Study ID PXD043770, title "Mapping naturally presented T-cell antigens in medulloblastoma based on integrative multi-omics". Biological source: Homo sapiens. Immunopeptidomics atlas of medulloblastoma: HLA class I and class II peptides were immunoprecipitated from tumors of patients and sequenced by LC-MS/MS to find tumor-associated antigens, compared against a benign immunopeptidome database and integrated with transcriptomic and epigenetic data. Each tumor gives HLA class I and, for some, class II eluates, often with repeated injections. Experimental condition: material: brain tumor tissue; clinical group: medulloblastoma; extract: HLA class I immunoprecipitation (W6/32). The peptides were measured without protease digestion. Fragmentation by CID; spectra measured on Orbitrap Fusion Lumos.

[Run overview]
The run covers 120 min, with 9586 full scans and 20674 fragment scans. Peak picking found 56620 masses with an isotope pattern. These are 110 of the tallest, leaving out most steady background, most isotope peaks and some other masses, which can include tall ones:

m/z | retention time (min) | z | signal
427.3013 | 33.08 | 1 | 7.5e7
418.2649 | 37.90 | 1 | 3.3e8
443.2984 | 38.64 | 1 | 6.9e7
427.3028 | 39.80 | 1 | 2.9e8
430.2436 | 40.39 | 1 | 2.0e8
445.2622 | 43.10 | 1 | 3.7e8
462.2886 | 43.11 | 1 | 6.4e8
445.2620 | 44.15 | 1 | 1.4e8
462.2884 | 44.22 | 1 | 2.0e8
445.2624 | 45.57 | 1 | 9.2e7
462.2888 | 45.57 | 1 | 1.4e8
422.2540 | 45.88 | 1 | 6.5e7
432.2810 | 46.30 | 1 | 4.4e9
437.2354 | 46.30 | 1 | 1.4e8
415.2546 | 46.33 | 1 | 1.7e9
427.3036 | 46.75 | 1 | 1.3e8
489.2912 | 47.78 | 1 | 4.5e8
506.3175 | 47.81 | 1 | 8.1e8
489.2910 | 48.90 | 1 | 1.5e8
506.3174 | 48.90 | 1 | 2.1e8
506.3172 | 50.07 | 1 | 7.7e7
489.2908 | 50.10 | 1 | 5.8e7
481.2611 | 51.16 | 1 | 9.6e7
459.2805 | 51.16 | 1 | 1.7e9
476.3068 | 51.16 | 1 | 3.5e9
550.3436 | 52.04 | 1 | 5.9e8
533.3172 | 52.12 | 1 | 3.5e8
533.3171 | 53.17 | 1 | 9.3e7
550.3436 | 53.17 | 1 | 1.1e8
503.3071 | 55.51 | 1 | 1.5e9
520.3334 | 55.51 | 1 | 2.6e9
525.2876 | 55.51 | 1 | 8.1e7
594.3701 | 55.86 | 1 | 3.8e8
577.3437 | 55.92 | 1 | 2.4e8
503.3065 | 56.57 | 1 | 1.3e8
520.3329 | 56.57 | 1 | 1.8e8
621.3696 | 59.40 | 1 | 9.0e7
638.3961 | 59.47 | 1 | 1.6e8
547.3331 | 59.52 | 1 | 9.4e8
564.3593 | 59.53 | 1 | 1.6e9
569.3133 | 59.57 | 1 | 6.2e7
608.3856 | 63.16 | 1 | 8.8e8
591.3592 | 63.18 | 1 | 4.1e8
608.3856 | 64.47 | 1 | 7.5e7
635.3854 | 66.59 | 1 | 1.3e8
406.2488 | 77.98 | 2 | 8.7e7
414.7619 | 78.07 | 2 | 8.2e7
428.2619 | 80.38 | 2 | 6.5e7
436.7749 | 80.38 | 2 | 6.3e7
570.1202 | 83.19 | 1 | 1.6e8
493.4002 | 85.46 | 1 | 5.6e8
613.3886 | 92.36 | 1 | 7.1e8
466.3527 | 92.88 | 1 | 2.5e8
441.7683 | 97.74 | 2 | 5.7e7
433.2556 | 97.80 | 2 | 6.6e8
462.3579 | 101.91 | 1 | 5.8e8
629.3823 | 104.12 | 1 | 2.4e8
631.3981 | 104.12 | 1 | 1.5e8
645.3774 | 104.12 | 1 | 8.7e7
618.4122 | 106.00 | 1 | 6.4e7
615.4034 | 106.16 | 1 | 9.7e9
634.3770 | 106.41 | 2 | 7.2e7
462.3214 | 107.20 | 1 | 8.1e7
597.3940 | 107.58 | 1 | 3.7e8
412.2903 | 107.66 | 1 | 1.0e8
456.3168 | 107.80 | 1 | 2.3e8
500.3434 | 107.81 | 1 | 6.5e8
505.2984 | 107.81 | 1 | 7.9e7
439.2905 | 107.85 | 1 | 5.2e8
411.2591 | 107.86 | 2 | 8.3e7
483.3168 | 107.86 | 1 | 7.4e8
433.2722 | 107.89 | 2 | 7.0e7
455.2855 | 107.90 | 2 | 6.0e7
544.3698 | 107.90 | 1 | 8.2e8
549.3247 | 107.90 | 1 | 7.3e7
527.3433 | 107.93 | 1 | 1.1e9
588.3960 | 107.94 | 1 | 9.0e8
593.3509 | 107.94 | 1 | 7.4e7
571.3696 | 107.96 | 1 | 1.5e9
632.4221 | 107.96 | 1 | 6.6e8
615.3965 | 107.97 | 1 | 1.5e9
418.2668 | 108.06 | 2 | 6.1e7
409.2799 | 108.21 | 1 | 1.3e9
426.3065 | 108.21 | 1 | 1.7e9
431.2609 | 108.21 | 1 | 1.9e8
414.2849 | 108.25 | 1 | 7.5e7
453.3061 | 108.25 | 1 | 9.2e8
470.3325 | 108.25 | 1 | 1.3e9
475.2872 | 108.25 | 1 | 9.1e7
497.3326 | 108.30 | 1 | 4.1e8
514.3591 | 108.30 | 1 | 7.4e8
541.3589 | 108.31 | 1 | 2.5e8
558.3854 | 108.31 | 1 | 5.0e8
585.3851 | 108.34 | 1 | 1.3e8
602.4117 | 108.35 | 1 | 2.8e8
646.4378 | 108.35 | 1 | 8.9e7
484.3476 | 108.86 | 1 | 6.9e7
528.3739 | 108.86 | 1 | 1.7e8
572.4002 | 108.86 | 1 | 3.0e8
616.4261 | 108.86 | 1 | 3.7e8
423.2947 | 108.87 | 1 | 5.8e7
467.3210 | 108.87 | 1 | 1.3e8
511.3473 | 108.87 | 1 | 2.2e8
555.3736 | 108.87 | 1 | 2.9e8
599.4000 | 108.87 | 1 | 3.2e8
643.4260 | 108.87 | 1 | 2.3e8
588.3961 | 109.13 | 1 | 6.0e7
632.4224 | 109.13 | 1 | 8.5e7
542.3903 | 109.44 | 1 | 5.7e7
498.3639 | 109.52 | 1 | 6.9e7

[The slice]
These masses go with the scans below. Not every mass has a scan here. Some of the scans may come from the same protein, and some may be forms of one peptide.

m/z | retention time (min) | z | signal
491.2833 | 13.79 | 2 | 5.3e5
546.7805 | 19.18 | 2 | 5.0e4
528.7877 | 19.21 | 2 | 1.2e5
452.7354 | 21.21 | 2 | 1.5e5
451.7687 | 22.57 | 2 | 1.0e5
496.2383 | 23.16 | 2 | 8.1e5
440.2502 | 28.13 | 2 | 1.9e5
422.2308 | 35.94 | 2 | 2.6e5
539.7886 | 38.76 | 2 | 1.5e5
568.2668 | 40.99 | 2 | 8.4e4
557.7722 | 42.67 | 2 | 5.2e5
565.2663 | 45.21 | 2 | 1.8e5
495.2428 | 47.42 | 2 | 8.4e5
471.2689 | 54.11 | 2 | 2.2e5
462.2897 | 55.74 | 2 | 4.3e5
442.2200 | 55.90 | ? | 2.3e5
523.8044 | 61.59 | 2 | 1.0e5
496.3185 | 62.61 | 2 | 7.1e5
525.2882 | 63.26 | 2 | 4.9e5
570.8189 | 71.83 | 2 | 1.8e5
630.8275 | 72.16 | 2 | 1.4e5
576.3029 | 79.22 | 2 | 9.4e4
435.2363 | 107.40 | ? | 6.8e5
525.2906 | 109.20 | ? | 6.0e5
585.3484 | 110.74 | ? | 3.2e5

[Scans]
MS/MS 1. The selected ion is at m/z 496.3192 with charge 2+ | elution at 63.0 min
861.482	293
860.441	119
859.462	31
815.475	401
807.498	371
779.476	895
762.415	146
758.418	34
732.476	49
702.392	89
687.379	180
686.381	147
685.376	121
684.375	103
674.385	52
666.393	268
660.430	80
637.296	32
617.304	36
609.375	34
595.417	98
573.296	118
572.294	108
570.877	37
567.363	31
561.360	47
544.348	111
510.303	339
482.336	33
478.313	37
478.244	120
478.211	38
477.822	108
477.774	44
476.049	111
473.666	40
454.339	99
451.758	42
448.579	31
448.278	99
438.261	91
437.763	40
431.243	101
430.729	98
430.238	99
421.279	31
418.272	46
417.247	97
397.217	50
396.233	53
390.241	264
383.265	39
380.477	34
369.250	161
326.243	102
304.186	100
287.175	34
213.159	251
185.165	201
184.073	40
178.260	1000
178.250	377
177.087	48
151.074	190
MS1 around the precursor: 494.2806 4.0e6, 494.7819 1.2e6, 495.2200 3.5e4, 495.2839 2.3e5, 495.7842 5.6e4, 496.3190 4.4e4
Match: IVIGVLHQL
P(correct): 0.99
From: Max-like protein X (MLX, Q9UH92)
Interpreted peaks:
397.217 y(3)
510.303 y(4)
609.375 y(5)
666.393 y(6)
779.476 y(7)
390.241 y(7)++
213.159 b(2)
326.243 b(3)
383.265 b(4)
482.336 b(5)
595.417 b(6)
732.476 b(7)
185.165 a(2)
454.339 a(5)
369.250 VIGV internal

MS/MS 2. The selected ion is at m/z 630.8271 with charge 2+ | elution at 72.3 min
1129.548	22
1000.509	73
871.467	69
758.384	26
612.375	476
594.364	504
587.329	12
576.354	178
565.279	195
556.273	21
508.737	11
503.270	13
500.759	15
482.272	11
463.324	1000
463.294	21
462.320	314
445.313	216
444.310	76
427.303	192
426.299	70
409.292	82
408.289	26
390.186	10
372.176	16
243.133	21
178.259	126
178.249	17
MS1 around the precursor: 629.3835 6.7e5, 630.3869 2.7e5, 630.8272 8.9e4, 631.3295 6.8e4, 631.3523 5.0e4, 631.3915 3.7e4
Match: RLPDFEIEEL
P(correct): 0.90
From: Chromatin remodeling regulator CECR2 (CECR2, Q9BXF3)
Interpreted peaks:
390.186 y(3)
503.270 y(4)
482.272 b(4)
758.384 b(6)
871.467 b(7)
1000.509 b(8)
500.759 b(8)++
1129.548 b(9)
565.279 b(9)++
243.133 y(2)-H2O
372.176 y(3)-H2O
556.273 b(9)-H2O++

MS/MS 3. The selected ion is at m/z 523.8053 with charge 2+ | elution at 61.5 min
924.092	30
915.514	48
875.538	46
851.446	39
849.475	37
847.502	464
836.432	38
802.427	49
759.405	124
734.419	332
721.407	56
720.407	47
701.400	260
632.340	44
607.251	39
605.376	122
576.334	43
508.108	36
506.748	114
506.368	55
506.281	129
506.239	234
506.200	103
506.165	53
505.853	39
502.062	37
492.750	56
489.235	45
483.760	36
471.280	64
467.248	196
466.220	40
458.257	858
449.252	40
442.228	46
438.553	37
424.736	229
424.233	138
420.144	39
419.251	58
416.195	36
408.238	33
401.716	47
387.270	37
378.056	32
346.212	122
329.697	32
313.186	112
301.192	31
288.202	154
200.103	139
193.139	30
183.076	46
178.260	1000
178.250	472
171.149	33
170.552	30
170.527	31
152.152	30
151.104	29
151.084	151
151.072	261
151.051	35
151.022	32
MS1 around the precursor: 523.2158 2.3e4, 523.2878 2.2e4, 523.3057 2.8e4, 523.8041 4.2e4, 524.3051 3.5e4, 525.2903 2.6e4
Match: AQIEAFVRL
P(correct): 0.99
From: DIS3-like exonuclease 1 (DIS3L, Q8TF46)
Interpreted peaks:
288.202 y(2)
387.270 y(3)
605.376 y(5)
734.419 y(6)
847.502 y(7)
200.103 b(2)
313.186 b(3)
442.228 b(4)
759.405 b(7)
458.257 b(8)++
183.076 b(2)-NH3
449.252 b(8)-H2O++

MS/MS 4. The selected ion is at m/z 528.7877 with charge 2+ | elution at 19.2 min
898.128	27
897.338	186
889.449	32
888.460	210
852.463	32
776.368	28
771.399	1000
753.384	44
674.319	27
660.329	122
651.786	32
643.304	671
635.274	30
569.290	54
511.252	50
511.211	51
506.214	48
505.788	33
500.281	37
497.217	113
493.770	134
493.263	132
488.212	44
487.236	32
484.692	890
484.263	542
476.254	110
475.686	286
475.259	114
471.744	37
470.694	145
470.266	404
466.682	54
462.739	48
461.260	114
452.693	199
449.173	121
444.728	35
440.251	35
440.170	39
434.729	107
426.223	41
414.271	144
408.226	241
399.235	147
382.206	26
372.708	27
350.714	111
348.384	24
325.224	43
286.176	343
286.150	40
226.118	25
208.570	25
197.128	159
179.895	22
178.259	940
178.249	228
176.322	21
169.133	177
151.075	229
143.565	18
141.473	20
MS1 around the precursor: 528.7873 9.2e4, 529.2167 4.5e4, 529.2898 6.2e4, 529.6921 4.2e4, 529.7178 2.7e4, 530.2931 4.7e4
Match: REIEDKPVA
P(correct): 0.95
From: Nesprin-1 (SYNE1, Q8NF91)
Interpreted peaks:
286.176 y(3)
414.271 y(4)
286.150 b(2)
399.235 b(3)
643.304 b(5)
771.399 b(6)
434.729 b(7)++
484.263 b(8)++
382.206 b(3)-NH3
511.252 b(4)-NH3
753.384 b(6)-H2O
475.259 b(8)-H2O++
325.224 KPV internal
440.251 DKPV internal

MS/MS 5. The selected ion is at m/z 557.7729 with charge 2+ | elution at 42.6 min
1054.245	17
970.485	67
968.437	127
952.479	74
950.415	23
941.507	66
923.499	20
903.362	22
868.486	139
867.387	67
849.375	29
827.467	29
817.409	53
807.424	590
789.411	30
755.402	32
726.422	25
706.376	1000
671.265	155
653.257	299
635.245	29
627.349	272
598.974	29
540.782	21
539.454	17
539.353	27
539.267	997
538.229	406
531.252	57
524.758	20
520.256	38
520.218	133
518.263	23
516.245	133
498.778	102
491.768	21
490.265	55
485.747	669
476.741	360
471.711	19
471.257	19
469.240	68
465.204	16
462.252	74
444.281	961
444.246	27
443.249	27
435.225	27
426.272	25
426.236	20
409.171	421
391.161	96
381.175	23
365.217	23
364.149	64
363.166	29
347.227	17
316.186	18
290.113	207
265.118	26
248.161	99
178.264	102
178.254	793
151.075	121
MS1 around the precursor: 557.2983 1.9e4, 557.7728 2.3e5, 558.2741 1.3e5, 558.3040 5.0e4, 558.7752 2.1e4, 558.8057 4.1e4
Match: GSYTFDPVTK
P(correct): 0.99
From: AP-3 complex subunit mu-1 (AP3M1, Q9Y2T2)
Interpreted peaks:
248.161 y(2)
347.227 y(3)
444.281 y(4)
706.376 y(6)
807.424 y(7)
970.485 y(8)
485.747 y(8)++
409.171 b(4)
671.265 b(6)
867.387 b(8)
968.437 b(9)
426.272 y(4)-H2O
789.411 y(7)-H2O
952.479 y(8)-H2O
476.741 y(8)-H2O++
520.256 y(9)-H2O++
290.113 b(3)-H2O
391.161 b(4)-H2O
538.229 b(5)-H2O
653.257 b(6)-H2O
849.375 b(8)-H2O
950.415 b(9)-H2O
381.175 a(4)
265.118 YT internal
364.149 TFD internal
Another precursor seems to contribute: ATNTVYVFAK, 2+, precursor 557.30. Ions: y(3) 365.217, y(5) 627.349, y(6) 726.422, y(7) 827.467, y(8) 941.507

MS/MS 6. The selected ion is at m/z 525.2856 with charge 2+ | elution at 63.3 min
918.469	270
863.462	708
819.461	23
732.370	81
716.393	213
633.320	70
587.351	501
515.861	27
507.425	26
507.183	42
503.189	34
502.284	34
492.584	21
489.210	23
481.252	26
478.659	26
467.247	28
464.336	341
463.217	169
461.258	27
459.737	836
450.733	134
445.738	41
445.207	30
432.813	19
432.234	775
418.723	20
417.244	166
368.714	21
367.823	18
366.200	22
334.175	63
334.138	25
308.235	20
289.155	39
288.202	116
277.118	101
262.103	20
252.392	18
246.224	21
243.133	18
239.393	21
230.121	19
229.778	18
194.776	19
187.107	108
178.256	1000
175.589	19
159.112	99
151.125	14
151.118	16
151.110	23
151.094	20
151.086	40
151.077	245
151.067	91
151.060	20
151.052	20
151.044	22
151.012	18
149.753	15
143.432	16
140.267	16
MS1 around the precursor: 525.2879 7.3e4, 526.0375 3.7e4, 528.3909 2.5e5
Match: SVFEGLERL
P(correct): 0.99
From: Transforming growth factor beta activator LRRC33 (NRROS, Q86YC3)
Interpreted peaks:
288.202 y(2)
417.244 y(3)
587.351 y(5)
716.393 y(6)
863.462 y(7)
432.234 y(7)++
187.107 b(2)
334.175 b(3)
463.217 b(4)
633.320 b(6)
918.469 b(8)
459.737 b(8)++
445.207 b(4)-H2O
450.733 b(8)-H2O++
159.112 a(2)
243.133 LE internal
277.118 FE internal
334.138 FEG internal

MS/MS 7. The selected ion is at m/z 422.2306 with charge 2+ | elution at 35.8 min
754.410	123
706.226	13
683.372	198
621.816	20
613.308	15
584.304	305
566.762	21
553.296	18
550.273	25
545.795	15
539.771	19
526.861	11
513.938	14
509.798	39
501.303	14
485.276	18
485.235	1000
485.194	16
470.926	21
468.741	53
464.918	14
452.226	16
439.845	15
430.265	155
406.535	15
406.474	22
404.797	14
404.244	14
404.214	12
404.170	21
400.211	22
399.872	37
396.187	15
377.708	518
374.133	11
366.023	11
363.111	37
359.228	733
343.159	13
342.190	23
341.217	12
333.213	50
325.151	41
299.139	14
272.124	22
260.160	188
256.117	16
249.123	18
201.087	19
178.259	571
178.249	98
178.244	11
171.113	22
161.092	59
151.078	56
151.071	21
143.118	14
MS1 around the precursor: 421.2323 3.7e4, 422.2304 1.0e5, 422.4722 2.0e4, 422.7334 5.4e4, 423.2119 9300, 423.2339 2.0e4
Match: AEAAAAVVAA
P(correct): 0.99
From: Pre-mRNA-processing factor 40 homolog A (PRPF40A, O75400)
Interpreted peaks:
161.092 y(2)
260.160 y(3)
359.228 y(4)
430.265 y(5)
501.303 y(6)
201.087 b(2)
272.124 b(3)
343.159 b(4)
485.235 b(6)
584.304 b(7)
683.372 b(8)
754.410 b(9)
341.217 y(4)-H2O
325.151 b(4)-H2O
396.187 b(5)-H2O
143.118 AV-CO internal
171.113 AV internal

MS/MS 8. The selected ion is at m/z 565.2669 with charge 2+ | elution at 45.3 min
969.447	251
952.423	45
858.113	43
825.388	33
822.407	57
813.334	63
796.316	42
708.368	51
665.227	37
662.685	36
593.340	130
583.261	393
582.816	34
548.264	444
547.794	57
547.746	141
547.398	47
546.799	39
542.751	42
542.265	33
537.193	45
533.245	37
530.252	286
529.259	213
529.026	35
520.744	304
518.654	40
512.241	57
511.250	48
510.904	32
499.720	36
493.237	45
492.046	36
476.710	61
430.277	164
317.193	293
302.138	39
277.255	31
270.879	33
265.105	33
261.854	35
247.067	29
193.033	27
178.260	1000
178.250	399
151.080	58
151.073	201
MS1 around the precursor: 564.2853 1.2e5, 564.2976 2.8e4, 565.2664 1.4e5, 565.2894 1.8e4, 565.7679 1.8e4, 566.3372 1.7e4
Match: GSYNDYLRAA
P(correct): 0.99
From: RNA-binding protein 14 (RBM14, Q96PK6)
Interpreted peaks:
317.193 y(3)
430.277 y(4)
593.340 y(5)
708.368 y(6)
822.407 y(7)
493.237 y(8)++
537.193 b(5)
813.334 b(7)
969.447 b(8)
520.744 b(9)++
796.316 b(7)-NH3
952.423 b(8)-NH3
476.710 b(8)-NH3++

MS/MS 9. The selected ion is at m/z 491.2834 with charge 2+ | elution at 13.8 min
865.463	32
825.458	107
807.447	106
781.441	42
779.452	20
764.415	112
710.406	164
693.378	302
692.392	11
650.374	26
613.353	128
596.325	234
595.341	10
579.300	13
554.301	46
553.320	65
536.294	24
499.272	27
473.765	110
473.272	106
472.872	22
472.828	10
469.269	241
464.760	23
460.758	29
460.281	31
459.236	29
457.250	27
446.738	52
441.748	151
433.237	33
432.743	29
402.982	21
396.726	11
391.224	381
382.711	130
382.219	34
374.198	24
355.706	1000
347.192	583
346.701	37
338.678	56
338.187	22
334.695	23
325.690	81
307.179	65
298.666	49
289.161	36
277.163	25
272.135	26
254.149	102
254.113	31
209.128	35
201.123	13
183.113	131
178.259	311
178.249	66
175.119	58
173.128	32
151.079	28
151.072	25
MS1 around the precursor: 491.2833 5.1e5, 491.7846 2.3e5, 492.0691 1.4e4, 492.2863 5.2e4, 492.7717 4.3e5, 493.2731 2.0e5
Match: VTAPPARNR
P(correct): 0.99
From: CGG triplet repeat-binding protein 1 (CGGBP1, Q9UFW8)
Interpreted peaks:
175.119 y(1)
289.161 y(2)
613.353 y(5)
307.179 y(5)++
710.406 y(6)
355.706 y(6)++
781.441 y(7)
391.224 y(7)++
441.748 y(8)++
201.123 b(2)
807.447 b(8)
272.135 y(2)-NH3
499.272 y(4)-NH3
596.325 y(5)-NH3
298.666 y(5)-NH3++
693.378 y(6)-NH3
347.192 y(6)-NH3++
764.415 y(7)-NH3
382.711 y(7)-NH3++
865.463 y(8)-NH3
432.743 y(8)-H2O++
433.237 y(8)-NH3++
183.113 b(2)-H2O
254.149 b(3)-H2O
173.128 a(2)
779.452 a(8)
536.294 PPARN internal

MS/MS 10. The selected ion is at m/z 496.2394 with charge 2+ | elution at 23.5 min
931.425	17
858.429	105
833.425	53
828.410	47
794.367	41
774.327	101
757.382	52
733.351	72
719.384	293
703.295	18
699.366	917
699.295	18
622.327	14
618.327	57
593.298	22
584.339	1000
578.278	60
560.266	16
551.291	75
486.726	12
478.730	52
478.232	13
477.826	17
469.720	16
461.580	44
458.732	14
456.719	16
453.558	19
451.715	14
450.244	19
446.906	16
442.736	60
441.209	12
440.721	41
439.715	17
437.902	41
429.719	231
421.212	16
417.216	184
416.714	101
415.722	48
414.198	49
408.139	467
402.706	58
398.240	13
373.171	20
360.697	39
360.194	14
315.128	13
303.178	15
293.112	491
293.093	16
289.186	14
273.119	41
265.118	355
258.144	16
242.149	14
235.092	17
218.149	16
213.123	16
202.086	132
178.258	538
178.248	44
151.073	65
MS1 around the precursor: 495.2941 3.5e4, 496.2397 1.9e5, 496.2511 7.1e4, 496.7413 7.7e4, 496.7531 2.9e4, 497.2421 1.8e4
Match: YEDPPTAKA
P(correct): 0.99
From: RNA-binding protein EWS (EWSR1, Q01844)
Interpreted peaks:
218.149 y(2)
289.186 y(3)
584.339 y(6)
699.366 y(7)
828.410 y(8)
293.112 b(2)
408.139 b(3)
703.295 b(6)
774.327 b(7)
451.715 b(8)++
265.118 a(2)
398.240 PTAK internal
Another precursor seems to contribute: ASNPATFQR, 2+, precursor 496.25. Ions: b(3) 273.119, y(2) 303.178, b(5) 441.209, y(3) 450.244, y(4) 551.291, y(5) 622.327, y(6) 719.384, y(7) 833.425

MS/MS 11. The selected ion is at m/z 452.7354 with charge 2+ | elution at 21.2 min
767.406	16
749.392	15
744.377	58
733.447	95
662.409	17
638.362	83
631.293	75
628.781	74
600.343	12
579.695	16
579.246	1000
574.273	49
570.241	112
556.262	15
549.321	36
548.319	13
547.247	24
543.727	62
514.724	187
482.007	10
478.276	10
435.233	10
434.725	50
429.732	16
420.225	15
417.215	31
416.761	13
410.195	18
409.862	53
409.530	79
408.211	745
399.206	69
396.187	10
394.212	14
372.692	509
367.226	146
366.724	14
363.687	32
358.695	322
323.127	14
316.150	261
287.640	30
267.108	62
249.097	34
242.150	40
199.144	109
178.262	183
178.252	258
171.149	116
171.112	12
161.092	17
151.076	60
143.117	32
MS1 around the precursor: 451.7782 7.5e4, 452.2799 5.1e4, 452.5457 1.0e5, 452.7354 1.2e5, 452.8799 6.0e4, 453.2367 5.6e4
Match: HEIGHGIAA
P(correct): 0.99
From: Membrane-bound transcription factor site-2 protease (MBTPS2, O43462)
Interpreted peaks:
161.092 y(2)
638.362 y(7)
767.406 y(8)
267.108 b(2)
574.273 b(5)
287.640 b(5)++
631.293 b(6)
316.150 b(6)++
744.377 b(7)
372.692 b(7)++
408.211 b(8)++
749.392 y(8)-H2O
249.097 b(2)-H2O
556.262 b(5)-H2O
363.687 b(7)-H2O++
399.206 b(8)-H2O++
242.150 GIA internal

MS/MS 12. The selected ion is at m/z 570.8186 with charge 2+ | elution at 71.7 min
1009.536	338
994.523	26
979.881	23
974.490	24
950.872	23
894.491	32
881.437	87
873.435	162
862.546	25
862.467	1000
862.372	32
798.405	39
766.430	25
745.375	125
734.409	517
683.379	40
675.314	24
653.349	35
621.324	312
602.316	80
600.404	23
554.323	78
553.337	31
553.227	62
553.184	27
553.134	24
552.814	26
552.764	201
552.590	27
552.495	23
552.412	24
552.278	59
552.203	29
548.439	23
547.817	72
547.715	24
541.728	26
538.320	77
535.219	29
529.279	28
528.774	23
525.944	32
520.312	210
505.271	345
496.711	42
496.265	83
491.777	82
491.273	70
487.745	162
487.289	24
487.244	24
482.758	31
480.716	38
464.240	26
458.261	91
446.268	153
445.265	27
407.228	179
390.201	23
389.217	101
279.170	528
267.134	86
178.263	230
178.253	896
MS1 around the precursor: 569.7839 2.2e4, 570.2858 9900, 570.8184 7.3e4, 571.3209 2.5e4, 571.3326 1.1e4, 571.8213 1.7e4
Match: KTIDYIQFL
P(correct): 0.99
From: Max-like protein X (MLX, Q9UH92)
Interpreted peaks:
279.170 y(2)
407.228 y(3)
520.312 y(4)
683.379 y(5)
798.405 y(6)
458.261 b(4)
621.324 b(5)
734.409 b(6)
862.467 b(7)
1009.536 b(8)
505.271 b(8)++
389.217 y(3)-H2O
390.201 y(3)-NH3
994.523 y(8)-H2O
496.265 b(8)-H2O++
552.278 YIQF internal

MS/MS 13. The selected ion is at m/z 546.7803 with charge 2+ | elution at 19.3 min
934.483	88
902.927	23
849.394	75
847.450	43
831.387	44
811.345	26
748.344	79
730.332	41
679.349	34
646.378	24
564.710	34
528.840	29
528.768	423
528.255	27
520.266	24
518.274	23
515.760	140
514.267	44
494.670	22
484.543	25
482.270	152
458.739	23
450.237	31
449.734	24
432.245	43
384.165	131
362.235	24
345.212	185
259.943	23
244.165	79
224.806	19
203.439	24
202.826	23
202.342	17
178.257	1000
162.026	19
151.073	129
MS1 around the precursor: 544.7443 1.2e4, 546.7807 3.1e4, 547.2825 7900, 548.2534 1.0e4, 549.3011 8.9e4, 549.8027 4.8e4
Match: GTSSSQLSTPK
P(correct): 0.99
From: Neuronal migration protein doublecortin (DCX, O43602)
Interpreted peaks:
244.165 y(2)
345.212 y(3)
432.245 y(4)
847.450 y(8)
934.483 y(9)
748.344 b(8)
849.394 b(9)
458.739 y(9)-H2O++
730.332 b(8)-H2O
831.387 b(9)-H2O

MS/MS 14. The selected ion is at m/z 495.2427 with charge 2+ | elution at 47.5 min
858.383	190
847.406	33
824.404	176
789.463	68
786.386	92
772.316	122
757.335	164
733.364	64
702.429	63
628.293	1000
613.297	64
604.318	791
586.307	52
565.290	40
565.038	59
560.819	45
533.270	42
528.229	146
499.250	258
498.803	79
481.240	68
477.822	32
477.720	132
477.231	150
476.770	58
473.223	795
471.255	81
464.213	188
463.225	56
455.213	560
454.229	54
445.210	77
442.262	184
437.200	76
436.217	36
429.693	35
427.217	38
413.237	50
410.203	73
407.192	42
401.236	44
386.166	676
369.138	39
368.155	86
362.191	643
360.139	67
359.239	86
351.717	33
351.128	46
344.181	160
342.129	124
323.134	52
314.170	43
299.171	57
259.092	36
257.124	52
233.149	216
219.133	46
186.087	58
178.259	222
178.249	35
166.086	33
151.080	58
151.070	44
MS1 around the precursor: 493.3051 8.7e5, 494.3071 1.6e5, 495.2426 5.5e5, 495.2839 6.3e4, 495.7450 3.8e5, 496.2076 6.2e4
Match: GQAEIEETL
P(correct): 0.99
From: Paraneoplastic antigen-like protein 8A (PNMA8A, Q86V59)
Interpreted peaks:
233.149 y(2)
362.191 y(3)
604.318 y(5)
733.364 y(6)
186.087 b(2)
257.124 b(3)
386.166 b(4)
499.250 b(5)
628.293 b(6)
757.335 b(7)
858.383 b(8)
344.181 y(3)-H2O
473.223 y(4)-H2O
586.307 y(5)-H2O
786.386 y(7)-H2O
368.155 b(4)-H2O
369.138 b(4)-NH3
481.240 b(5)-H2O
471.255 a(5)
259.092 EE internal
314.170 AEI internal
342.129 EET-H2O internal
360.139 EET internal

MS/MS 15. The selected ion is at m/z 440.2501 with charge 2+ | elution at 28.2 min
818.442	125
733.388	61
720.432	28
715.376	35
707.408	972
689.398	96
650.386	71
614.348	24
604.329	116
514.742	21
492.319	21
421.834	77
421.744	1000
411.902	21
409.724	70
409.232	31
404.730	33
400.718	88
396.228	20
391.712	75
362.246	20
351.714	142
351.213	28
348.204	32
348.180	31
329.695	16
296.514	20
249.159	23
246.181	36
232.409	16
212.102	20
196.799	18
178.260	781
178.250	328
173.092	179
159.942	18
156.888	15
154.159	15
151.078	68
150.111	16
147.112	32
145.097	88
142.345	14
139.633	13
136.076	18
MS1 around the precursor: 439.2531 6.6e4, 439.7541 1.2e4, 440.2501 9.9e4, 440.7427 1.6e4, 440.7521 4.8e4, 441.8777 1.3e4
Match: ATGGTFVVK
P(correct): 0.99
From: Ribosomal protein S6 kinase-like 1 (RPS6KL1, Q9Y6S9)
Interpreted peaks:
147.112 y(1)
246.181 y(2)
492.319 y(4)
650.386 y(6)
707.408 y(7)
404.730 y(8)++
173.092 b(2)
733.388 b(8)
689.398 y(7)-H2O
212.102 b(3)-H2O
715.376 b(8)-H2O
145.097 a(2)

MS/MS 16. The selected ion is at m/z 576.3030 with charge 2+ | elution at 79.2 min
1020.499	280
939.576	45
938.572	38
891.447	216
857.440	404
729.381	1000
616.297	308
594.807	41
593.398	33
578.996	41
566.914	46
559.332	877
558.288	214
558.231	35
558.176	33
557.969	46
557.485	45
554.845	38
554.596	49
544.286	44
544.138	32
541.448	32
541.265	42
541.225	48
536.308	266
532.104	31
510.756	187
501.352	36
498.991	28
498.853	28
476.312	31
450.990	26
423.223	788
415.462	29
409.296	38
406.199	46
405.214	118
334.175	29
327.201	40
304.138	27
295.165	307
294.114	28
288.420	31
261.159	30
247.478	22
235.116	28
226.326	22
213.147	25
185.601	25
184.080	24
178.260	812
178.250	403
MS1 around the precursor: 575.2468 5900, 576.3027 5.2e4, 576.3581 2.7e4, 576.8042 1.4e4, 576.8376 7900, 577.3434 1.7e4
Match: FIPEEIQYL
P(correct): 0.99
From: Volume-regulated anion channel subunit LRRC8B (LRRC8B, Q6P9F7)
Interpreted peaks:
295.165 y(2)
423.223 y(3)
536.308 y(4)
891.447 y(7)
261.159 b(2)
616.297 b(5)
729.381 b(6)
857.440 b(7)
1020.499 b(8)
405.214 y(3)-H2O
406.199 y(3)-NH3

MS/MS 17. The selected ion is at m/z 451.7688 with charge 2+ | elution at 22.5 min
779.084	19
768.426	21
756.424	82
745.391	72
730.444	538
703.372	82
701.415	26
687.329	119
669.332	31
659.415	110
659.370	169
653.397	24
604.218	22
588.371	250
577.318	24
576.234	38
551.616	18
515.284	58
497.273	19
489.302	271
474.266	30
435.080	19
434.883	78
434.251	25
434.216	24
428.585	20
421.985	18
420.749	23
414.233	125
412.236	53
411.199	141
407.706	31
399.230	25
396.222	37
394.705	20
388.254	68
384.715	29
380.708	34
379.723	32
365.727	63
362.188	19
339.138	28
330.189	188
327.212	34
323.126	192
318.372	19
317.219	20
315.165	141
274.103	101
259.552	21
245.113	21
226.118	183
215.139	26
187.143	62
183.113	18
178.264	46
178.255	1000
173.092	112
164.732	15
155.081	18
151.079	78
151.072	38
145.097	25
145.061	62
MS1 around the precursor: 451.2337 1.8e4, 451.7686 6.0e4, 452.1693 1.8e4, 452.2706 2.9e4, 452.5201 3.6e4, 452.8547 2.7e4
Match: ATAAVTAAVK
P(correct): 0.99
From: Receptor expression-enhancing protein 3 (REEP3, Q6NUK4)
Interpreted peaks:
317.219 y(3)
388.254 y(4)
489.302 y(5)
588.371 y(6)
730.444 y(8)
365.727 y(8)++
173.092 b(2)
315.165 b(4)
414.233 b(5)
515.284 b(6)
756.424 b(9)
155.081 b(2)-H2O
226.118 b(3)-H2O
396.222 b(5)-H2O
497.273 b(6)-H2O
145.097 a(2)

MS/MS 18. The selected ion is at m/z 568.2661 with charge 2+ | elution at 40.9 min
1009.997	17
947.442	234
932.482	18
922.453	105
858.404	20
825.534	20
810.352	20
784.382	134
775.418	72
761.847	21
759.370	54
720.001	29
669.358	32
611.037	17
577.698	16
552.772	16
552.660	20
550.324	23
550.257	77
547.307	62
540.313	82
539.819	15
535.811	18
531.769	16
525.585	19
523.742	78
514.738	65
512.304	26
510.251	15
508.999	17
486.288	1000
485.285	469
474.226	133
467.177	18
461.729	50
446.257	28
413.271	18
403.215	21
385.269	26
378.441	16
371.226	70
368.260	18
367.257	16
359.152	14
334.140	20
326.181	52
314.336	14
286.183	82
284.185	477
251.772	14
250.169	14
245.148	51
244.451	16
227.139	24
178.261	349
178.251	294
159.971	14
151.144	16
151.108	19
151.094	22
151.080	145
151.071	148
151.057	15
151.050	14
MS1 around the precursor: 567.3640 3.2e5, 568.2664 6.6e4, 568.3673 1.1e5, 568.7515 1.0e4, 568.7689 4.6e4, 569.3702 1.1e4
Match: STYDETLHVA
P(correct): 0.99
From: Kinesin-like protein KIF20A (KIF20A, O95235)
Interpreted peaks:
326.181 y(3)
540.313 y(5)
669.358 y(6)
784.382 y(7)
947.442 y(8)
474.226 y(8)++
467.177 b(4)
810.352 b(7)
523.742 b(9)++
334.140 b(3)-H2O
514.738 b(9)-H2O++

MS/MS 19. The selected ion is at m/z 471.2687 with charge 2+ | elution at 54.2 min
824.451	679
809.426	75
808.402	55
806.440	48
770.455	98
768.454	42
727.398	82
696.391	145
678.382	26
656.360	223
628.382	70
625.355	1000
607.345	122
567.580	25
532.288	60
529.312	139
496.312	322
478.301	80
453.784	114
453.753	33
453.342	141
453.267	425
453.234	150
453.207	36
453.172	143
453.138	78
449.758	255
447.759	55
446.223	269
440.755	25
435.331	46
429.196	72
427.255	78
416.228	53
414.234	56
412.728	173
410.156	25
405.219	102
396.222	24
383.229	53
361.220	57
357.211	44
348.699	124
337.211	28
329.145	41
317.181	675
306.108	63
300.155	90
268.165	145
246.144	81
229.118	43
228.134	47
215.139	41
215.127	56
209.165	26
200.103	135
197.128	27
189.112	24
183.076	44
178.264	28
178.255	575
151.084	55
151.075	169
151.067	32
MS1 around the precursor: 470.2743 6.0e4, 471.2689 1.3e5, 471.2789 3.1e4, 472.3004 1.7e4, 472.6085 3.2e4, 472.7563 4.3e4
Match: ITAPIEAQV
P(correct): 0.99
From: RNA-binding protein 5 (RBM5, P52756)
Interpreted peaks:
246.144 y(2)
317.181 y(3)
446.223 y(4)
656.360 y(6)
727.398 y(7)
215.139 b(2)
383.229 b(4)
496.312 b(5)
625.355 b(6)
696.391 b(7)
824.451 b(8)
228.134 y(2)-H2O
229.118 y(2)-NH3
300.155 y(3)-NH3
429.196 y(4)-NH3
197.128 b(2)-H2O
268.165 b(3)-H2O
478.301 b(5)-H2O
607.345 b(6)-H2O
678.382 b(7)-H2O
806.440 b(8)-H2O
200.103 AQ internal
329.145 EAQ internal

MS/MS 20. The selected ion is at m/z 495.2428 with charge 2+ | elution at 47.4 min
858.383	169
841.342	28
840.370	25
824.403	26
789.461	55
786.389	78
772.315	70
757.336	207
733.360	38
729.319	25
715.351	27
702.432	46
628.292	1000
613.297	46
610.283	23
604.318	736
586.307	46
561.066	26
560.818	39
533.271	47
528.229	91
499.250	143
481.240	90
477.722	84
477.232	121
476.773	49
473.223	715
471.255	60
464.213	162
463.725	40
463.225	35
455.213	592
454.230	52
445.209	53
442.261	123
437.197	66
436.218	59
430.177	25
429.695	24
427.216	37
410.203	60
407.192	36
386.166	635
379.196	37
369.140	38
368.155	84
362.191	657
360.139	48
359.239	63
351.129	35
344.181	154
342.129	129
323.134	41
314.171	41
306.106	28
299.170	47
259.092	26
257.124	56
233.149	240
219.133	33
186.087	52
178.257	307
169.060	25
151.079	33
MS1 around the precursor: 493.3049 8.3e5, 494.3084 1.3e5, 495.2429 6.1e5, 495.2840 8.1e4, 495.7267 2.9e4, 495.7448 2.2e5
Same precursor as scan 14 and at about the same time. Shared peaks include that scan's b(5), b(6), b(7), b(8), y(2), y(3), y(5) and y(6).
Match: GQAEIEETL
P(correct): 0.99
From: Paraneoplastic antigen-like protein 8A (PNMA8A, Q86V59)
Interpreted peaks:
233.149 y(2)
362.191 y(3)
604.318 y(5)
733.360 y(6)
186.087 b(2)
257.124 b(3)
386.166 b(4)
499.250 b(5)
628.292 b(6)
757.336 b(7)
858.383 b(8)
344.181 y(3)-H2O
473.223 y(4)-H2O
586.307 y(5)-H2O
715.351 y(6)-H2O
786.389 y(7)-H2O
169.060 b(2)-NH3
368.155 b(4)-H2O
369.140 b(4)-NH3
481.240 b(5)-H2O
610.283 b(6)-H2O
840.370 b(8)-H2O
471.255 a(5)
259.092 EE internal
314.171 AEI internal
342.129 EET-H2O internal
360.139 EET internal

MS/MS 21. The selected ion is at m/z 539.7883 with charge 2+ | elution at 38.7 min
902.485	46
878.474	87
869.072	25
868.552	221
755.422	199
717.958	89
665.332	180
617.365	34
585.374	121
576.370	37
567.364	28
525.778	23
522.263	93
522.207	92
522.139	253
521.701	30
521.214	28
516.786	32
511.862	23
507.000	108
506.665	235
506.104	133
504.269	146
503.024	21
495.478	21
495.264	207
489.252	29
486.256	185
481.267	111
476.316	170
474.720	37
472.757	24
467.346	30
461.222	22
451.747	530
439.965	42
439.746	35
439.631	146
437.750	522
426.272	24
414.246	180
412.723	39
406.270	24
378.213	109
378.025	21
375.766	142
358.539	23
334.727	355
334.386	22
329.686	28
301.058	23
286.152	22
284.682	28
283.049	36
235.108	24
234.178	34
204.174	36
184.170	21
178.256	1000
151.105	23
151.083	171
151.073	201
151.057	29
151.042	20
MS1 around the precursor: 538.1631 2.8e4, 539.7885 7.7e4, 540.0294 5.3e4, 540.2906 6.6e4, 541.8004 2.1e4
Match: REKPPFFSA
P(correct): 0.98
From: ATP-binding cassette sub-family C member 3 (ABCC3, O15438)
Interpreted peaks:
665.332 y(6)
286.152 b(2)
414.246 b(3)
755.422 b(6)
378.213 b(6)++
902.485 b(7)
451.747 b(7)++
495.264 b(8)++
486.256 b(8)-H2O++
489.252 PPFF internal

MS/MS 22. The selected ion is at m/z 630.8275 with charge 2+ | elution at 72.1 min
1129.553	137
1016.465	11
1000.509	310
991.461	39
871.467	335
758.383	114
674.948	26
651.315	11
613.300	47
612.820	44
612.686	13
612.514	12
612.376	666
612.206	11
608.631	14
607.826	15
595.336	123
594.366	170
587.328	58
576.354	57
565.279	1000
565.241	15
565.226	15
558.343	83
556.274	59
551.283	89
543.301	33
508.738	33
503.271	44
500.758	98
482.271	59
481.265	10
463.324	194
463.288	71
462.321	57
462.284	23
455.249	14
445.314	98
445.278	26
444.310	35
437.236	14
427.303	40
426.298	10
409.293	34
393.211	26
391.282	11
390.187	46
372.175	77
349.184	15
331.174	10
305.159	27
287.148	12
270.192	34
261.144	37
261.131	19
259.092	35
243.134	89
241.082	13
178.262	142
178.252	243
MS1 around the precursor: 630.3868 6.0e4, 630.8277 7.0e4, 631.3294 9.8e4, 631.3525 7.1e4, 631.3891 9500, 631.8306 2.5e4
Same precursor as scan 2 and at about the same time. The peaks in common include scan 2's b(6), b(7), b(8), b(8)++, b(9), b(9)++, y(3) and y(4).
Match: RLPDFEIEEL
P(correct): 0.99
From: Chromatin remodeling regulator CECR2 (CECR2, Q9BXF3)
Interpreted peaks:
261.144 y(2)
390.187 y(3)
503.271 y(4)
991.461 y(8)
270.192 b(2)
482.271 b(4)
758.383 b(6)
871.467 b(7)
1000.509 b(8)
500.758 b(8)++
1129.553 b(9)
565.279 b(9)++
243.134 y(2)-H2O
372.175 y(3)-H2O
556.274 b(9)-H2O++
241.082 EE-H2O internal
259.092 EE internal

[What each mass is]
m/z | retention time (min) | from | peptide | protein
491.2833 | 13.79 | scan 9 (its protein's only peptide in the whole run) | VTAPPARNR | CGGBP1 (rests on one peptide)
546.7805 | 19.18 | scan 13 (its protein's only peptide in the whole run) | GTSSSQLSTPK | DCX (rests on one peptide)
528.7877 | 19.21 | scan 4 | REIEDKPVA | SYNE1
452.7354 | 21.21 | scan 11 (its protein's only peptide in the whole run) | HEIGHGIAA | MBTPS2 (rests on one peptide)
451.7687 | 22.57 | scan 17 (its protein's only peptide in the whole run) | ATAAVTAAVK | REEP3 (rests on one peptide)
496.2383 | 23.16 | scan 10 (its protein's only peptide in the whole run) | YEDPPTAKA | EWSR1 (rests on one peptide)
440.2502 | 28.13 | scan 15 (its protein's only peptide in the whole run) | ATGGTFVVK | RPS6KL1 (rests on one peptide)
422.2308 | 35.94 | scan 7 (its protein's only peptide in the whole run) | AEAAAAVVAA | PRPF40A (rests on one peptide)
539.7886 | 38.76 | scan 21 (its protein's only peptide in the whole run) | REKPPFFSA | ABCC3 (rests on one peptide)
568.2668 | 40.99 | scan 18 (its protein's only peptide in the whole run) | STYDETLHVA | KIF20A (rests on one peptide)
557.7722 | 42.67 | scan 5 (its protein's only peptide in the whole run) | GSYTFDPVTK | AP3M1 (rests on one peptide)
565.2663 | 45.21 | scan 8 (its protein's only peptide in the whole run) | GSYNDYLRAA | RBM14 (rests on one peptide)
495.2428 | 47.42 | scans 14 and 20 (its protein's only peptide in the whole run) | GQAEIEETL | PNMA8A (rests on one peptide)
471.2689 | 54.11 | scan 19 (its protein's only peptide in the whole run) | ITAPIEAQV | RBM5 (rests on one peptide)
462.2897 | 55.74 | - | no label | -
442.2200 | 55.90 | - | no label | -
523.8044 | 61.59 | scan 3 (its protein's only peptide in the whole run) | AQIEAFVRL | DIS3L (rests on one peptide)
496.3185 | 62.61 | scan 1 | IVIGVLHQL | MLX
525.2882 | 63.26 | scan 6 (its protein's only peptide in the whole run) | SVFEGLERL | NRROS (rests on one peptide)
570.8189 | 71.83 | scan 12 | KTIDYIQFL | MLX
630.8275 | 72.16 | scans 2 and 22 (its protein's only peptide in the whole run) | RLPDFEIEEL | CECR2 (rests on one peptide)
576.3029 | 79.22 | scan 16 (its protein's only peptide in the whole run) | FIPEEIQYL | LRRC8B (rests on one peptide)
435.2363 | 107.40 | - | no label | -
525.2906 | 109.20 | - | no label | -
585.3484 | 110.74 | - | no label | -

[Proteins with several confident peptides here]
- Scans 1 and 12: 2 peptides of Max-like protein X (MLX, Q9UH92). These scans cover residues 179-187 and 285-293 of its 298 residues.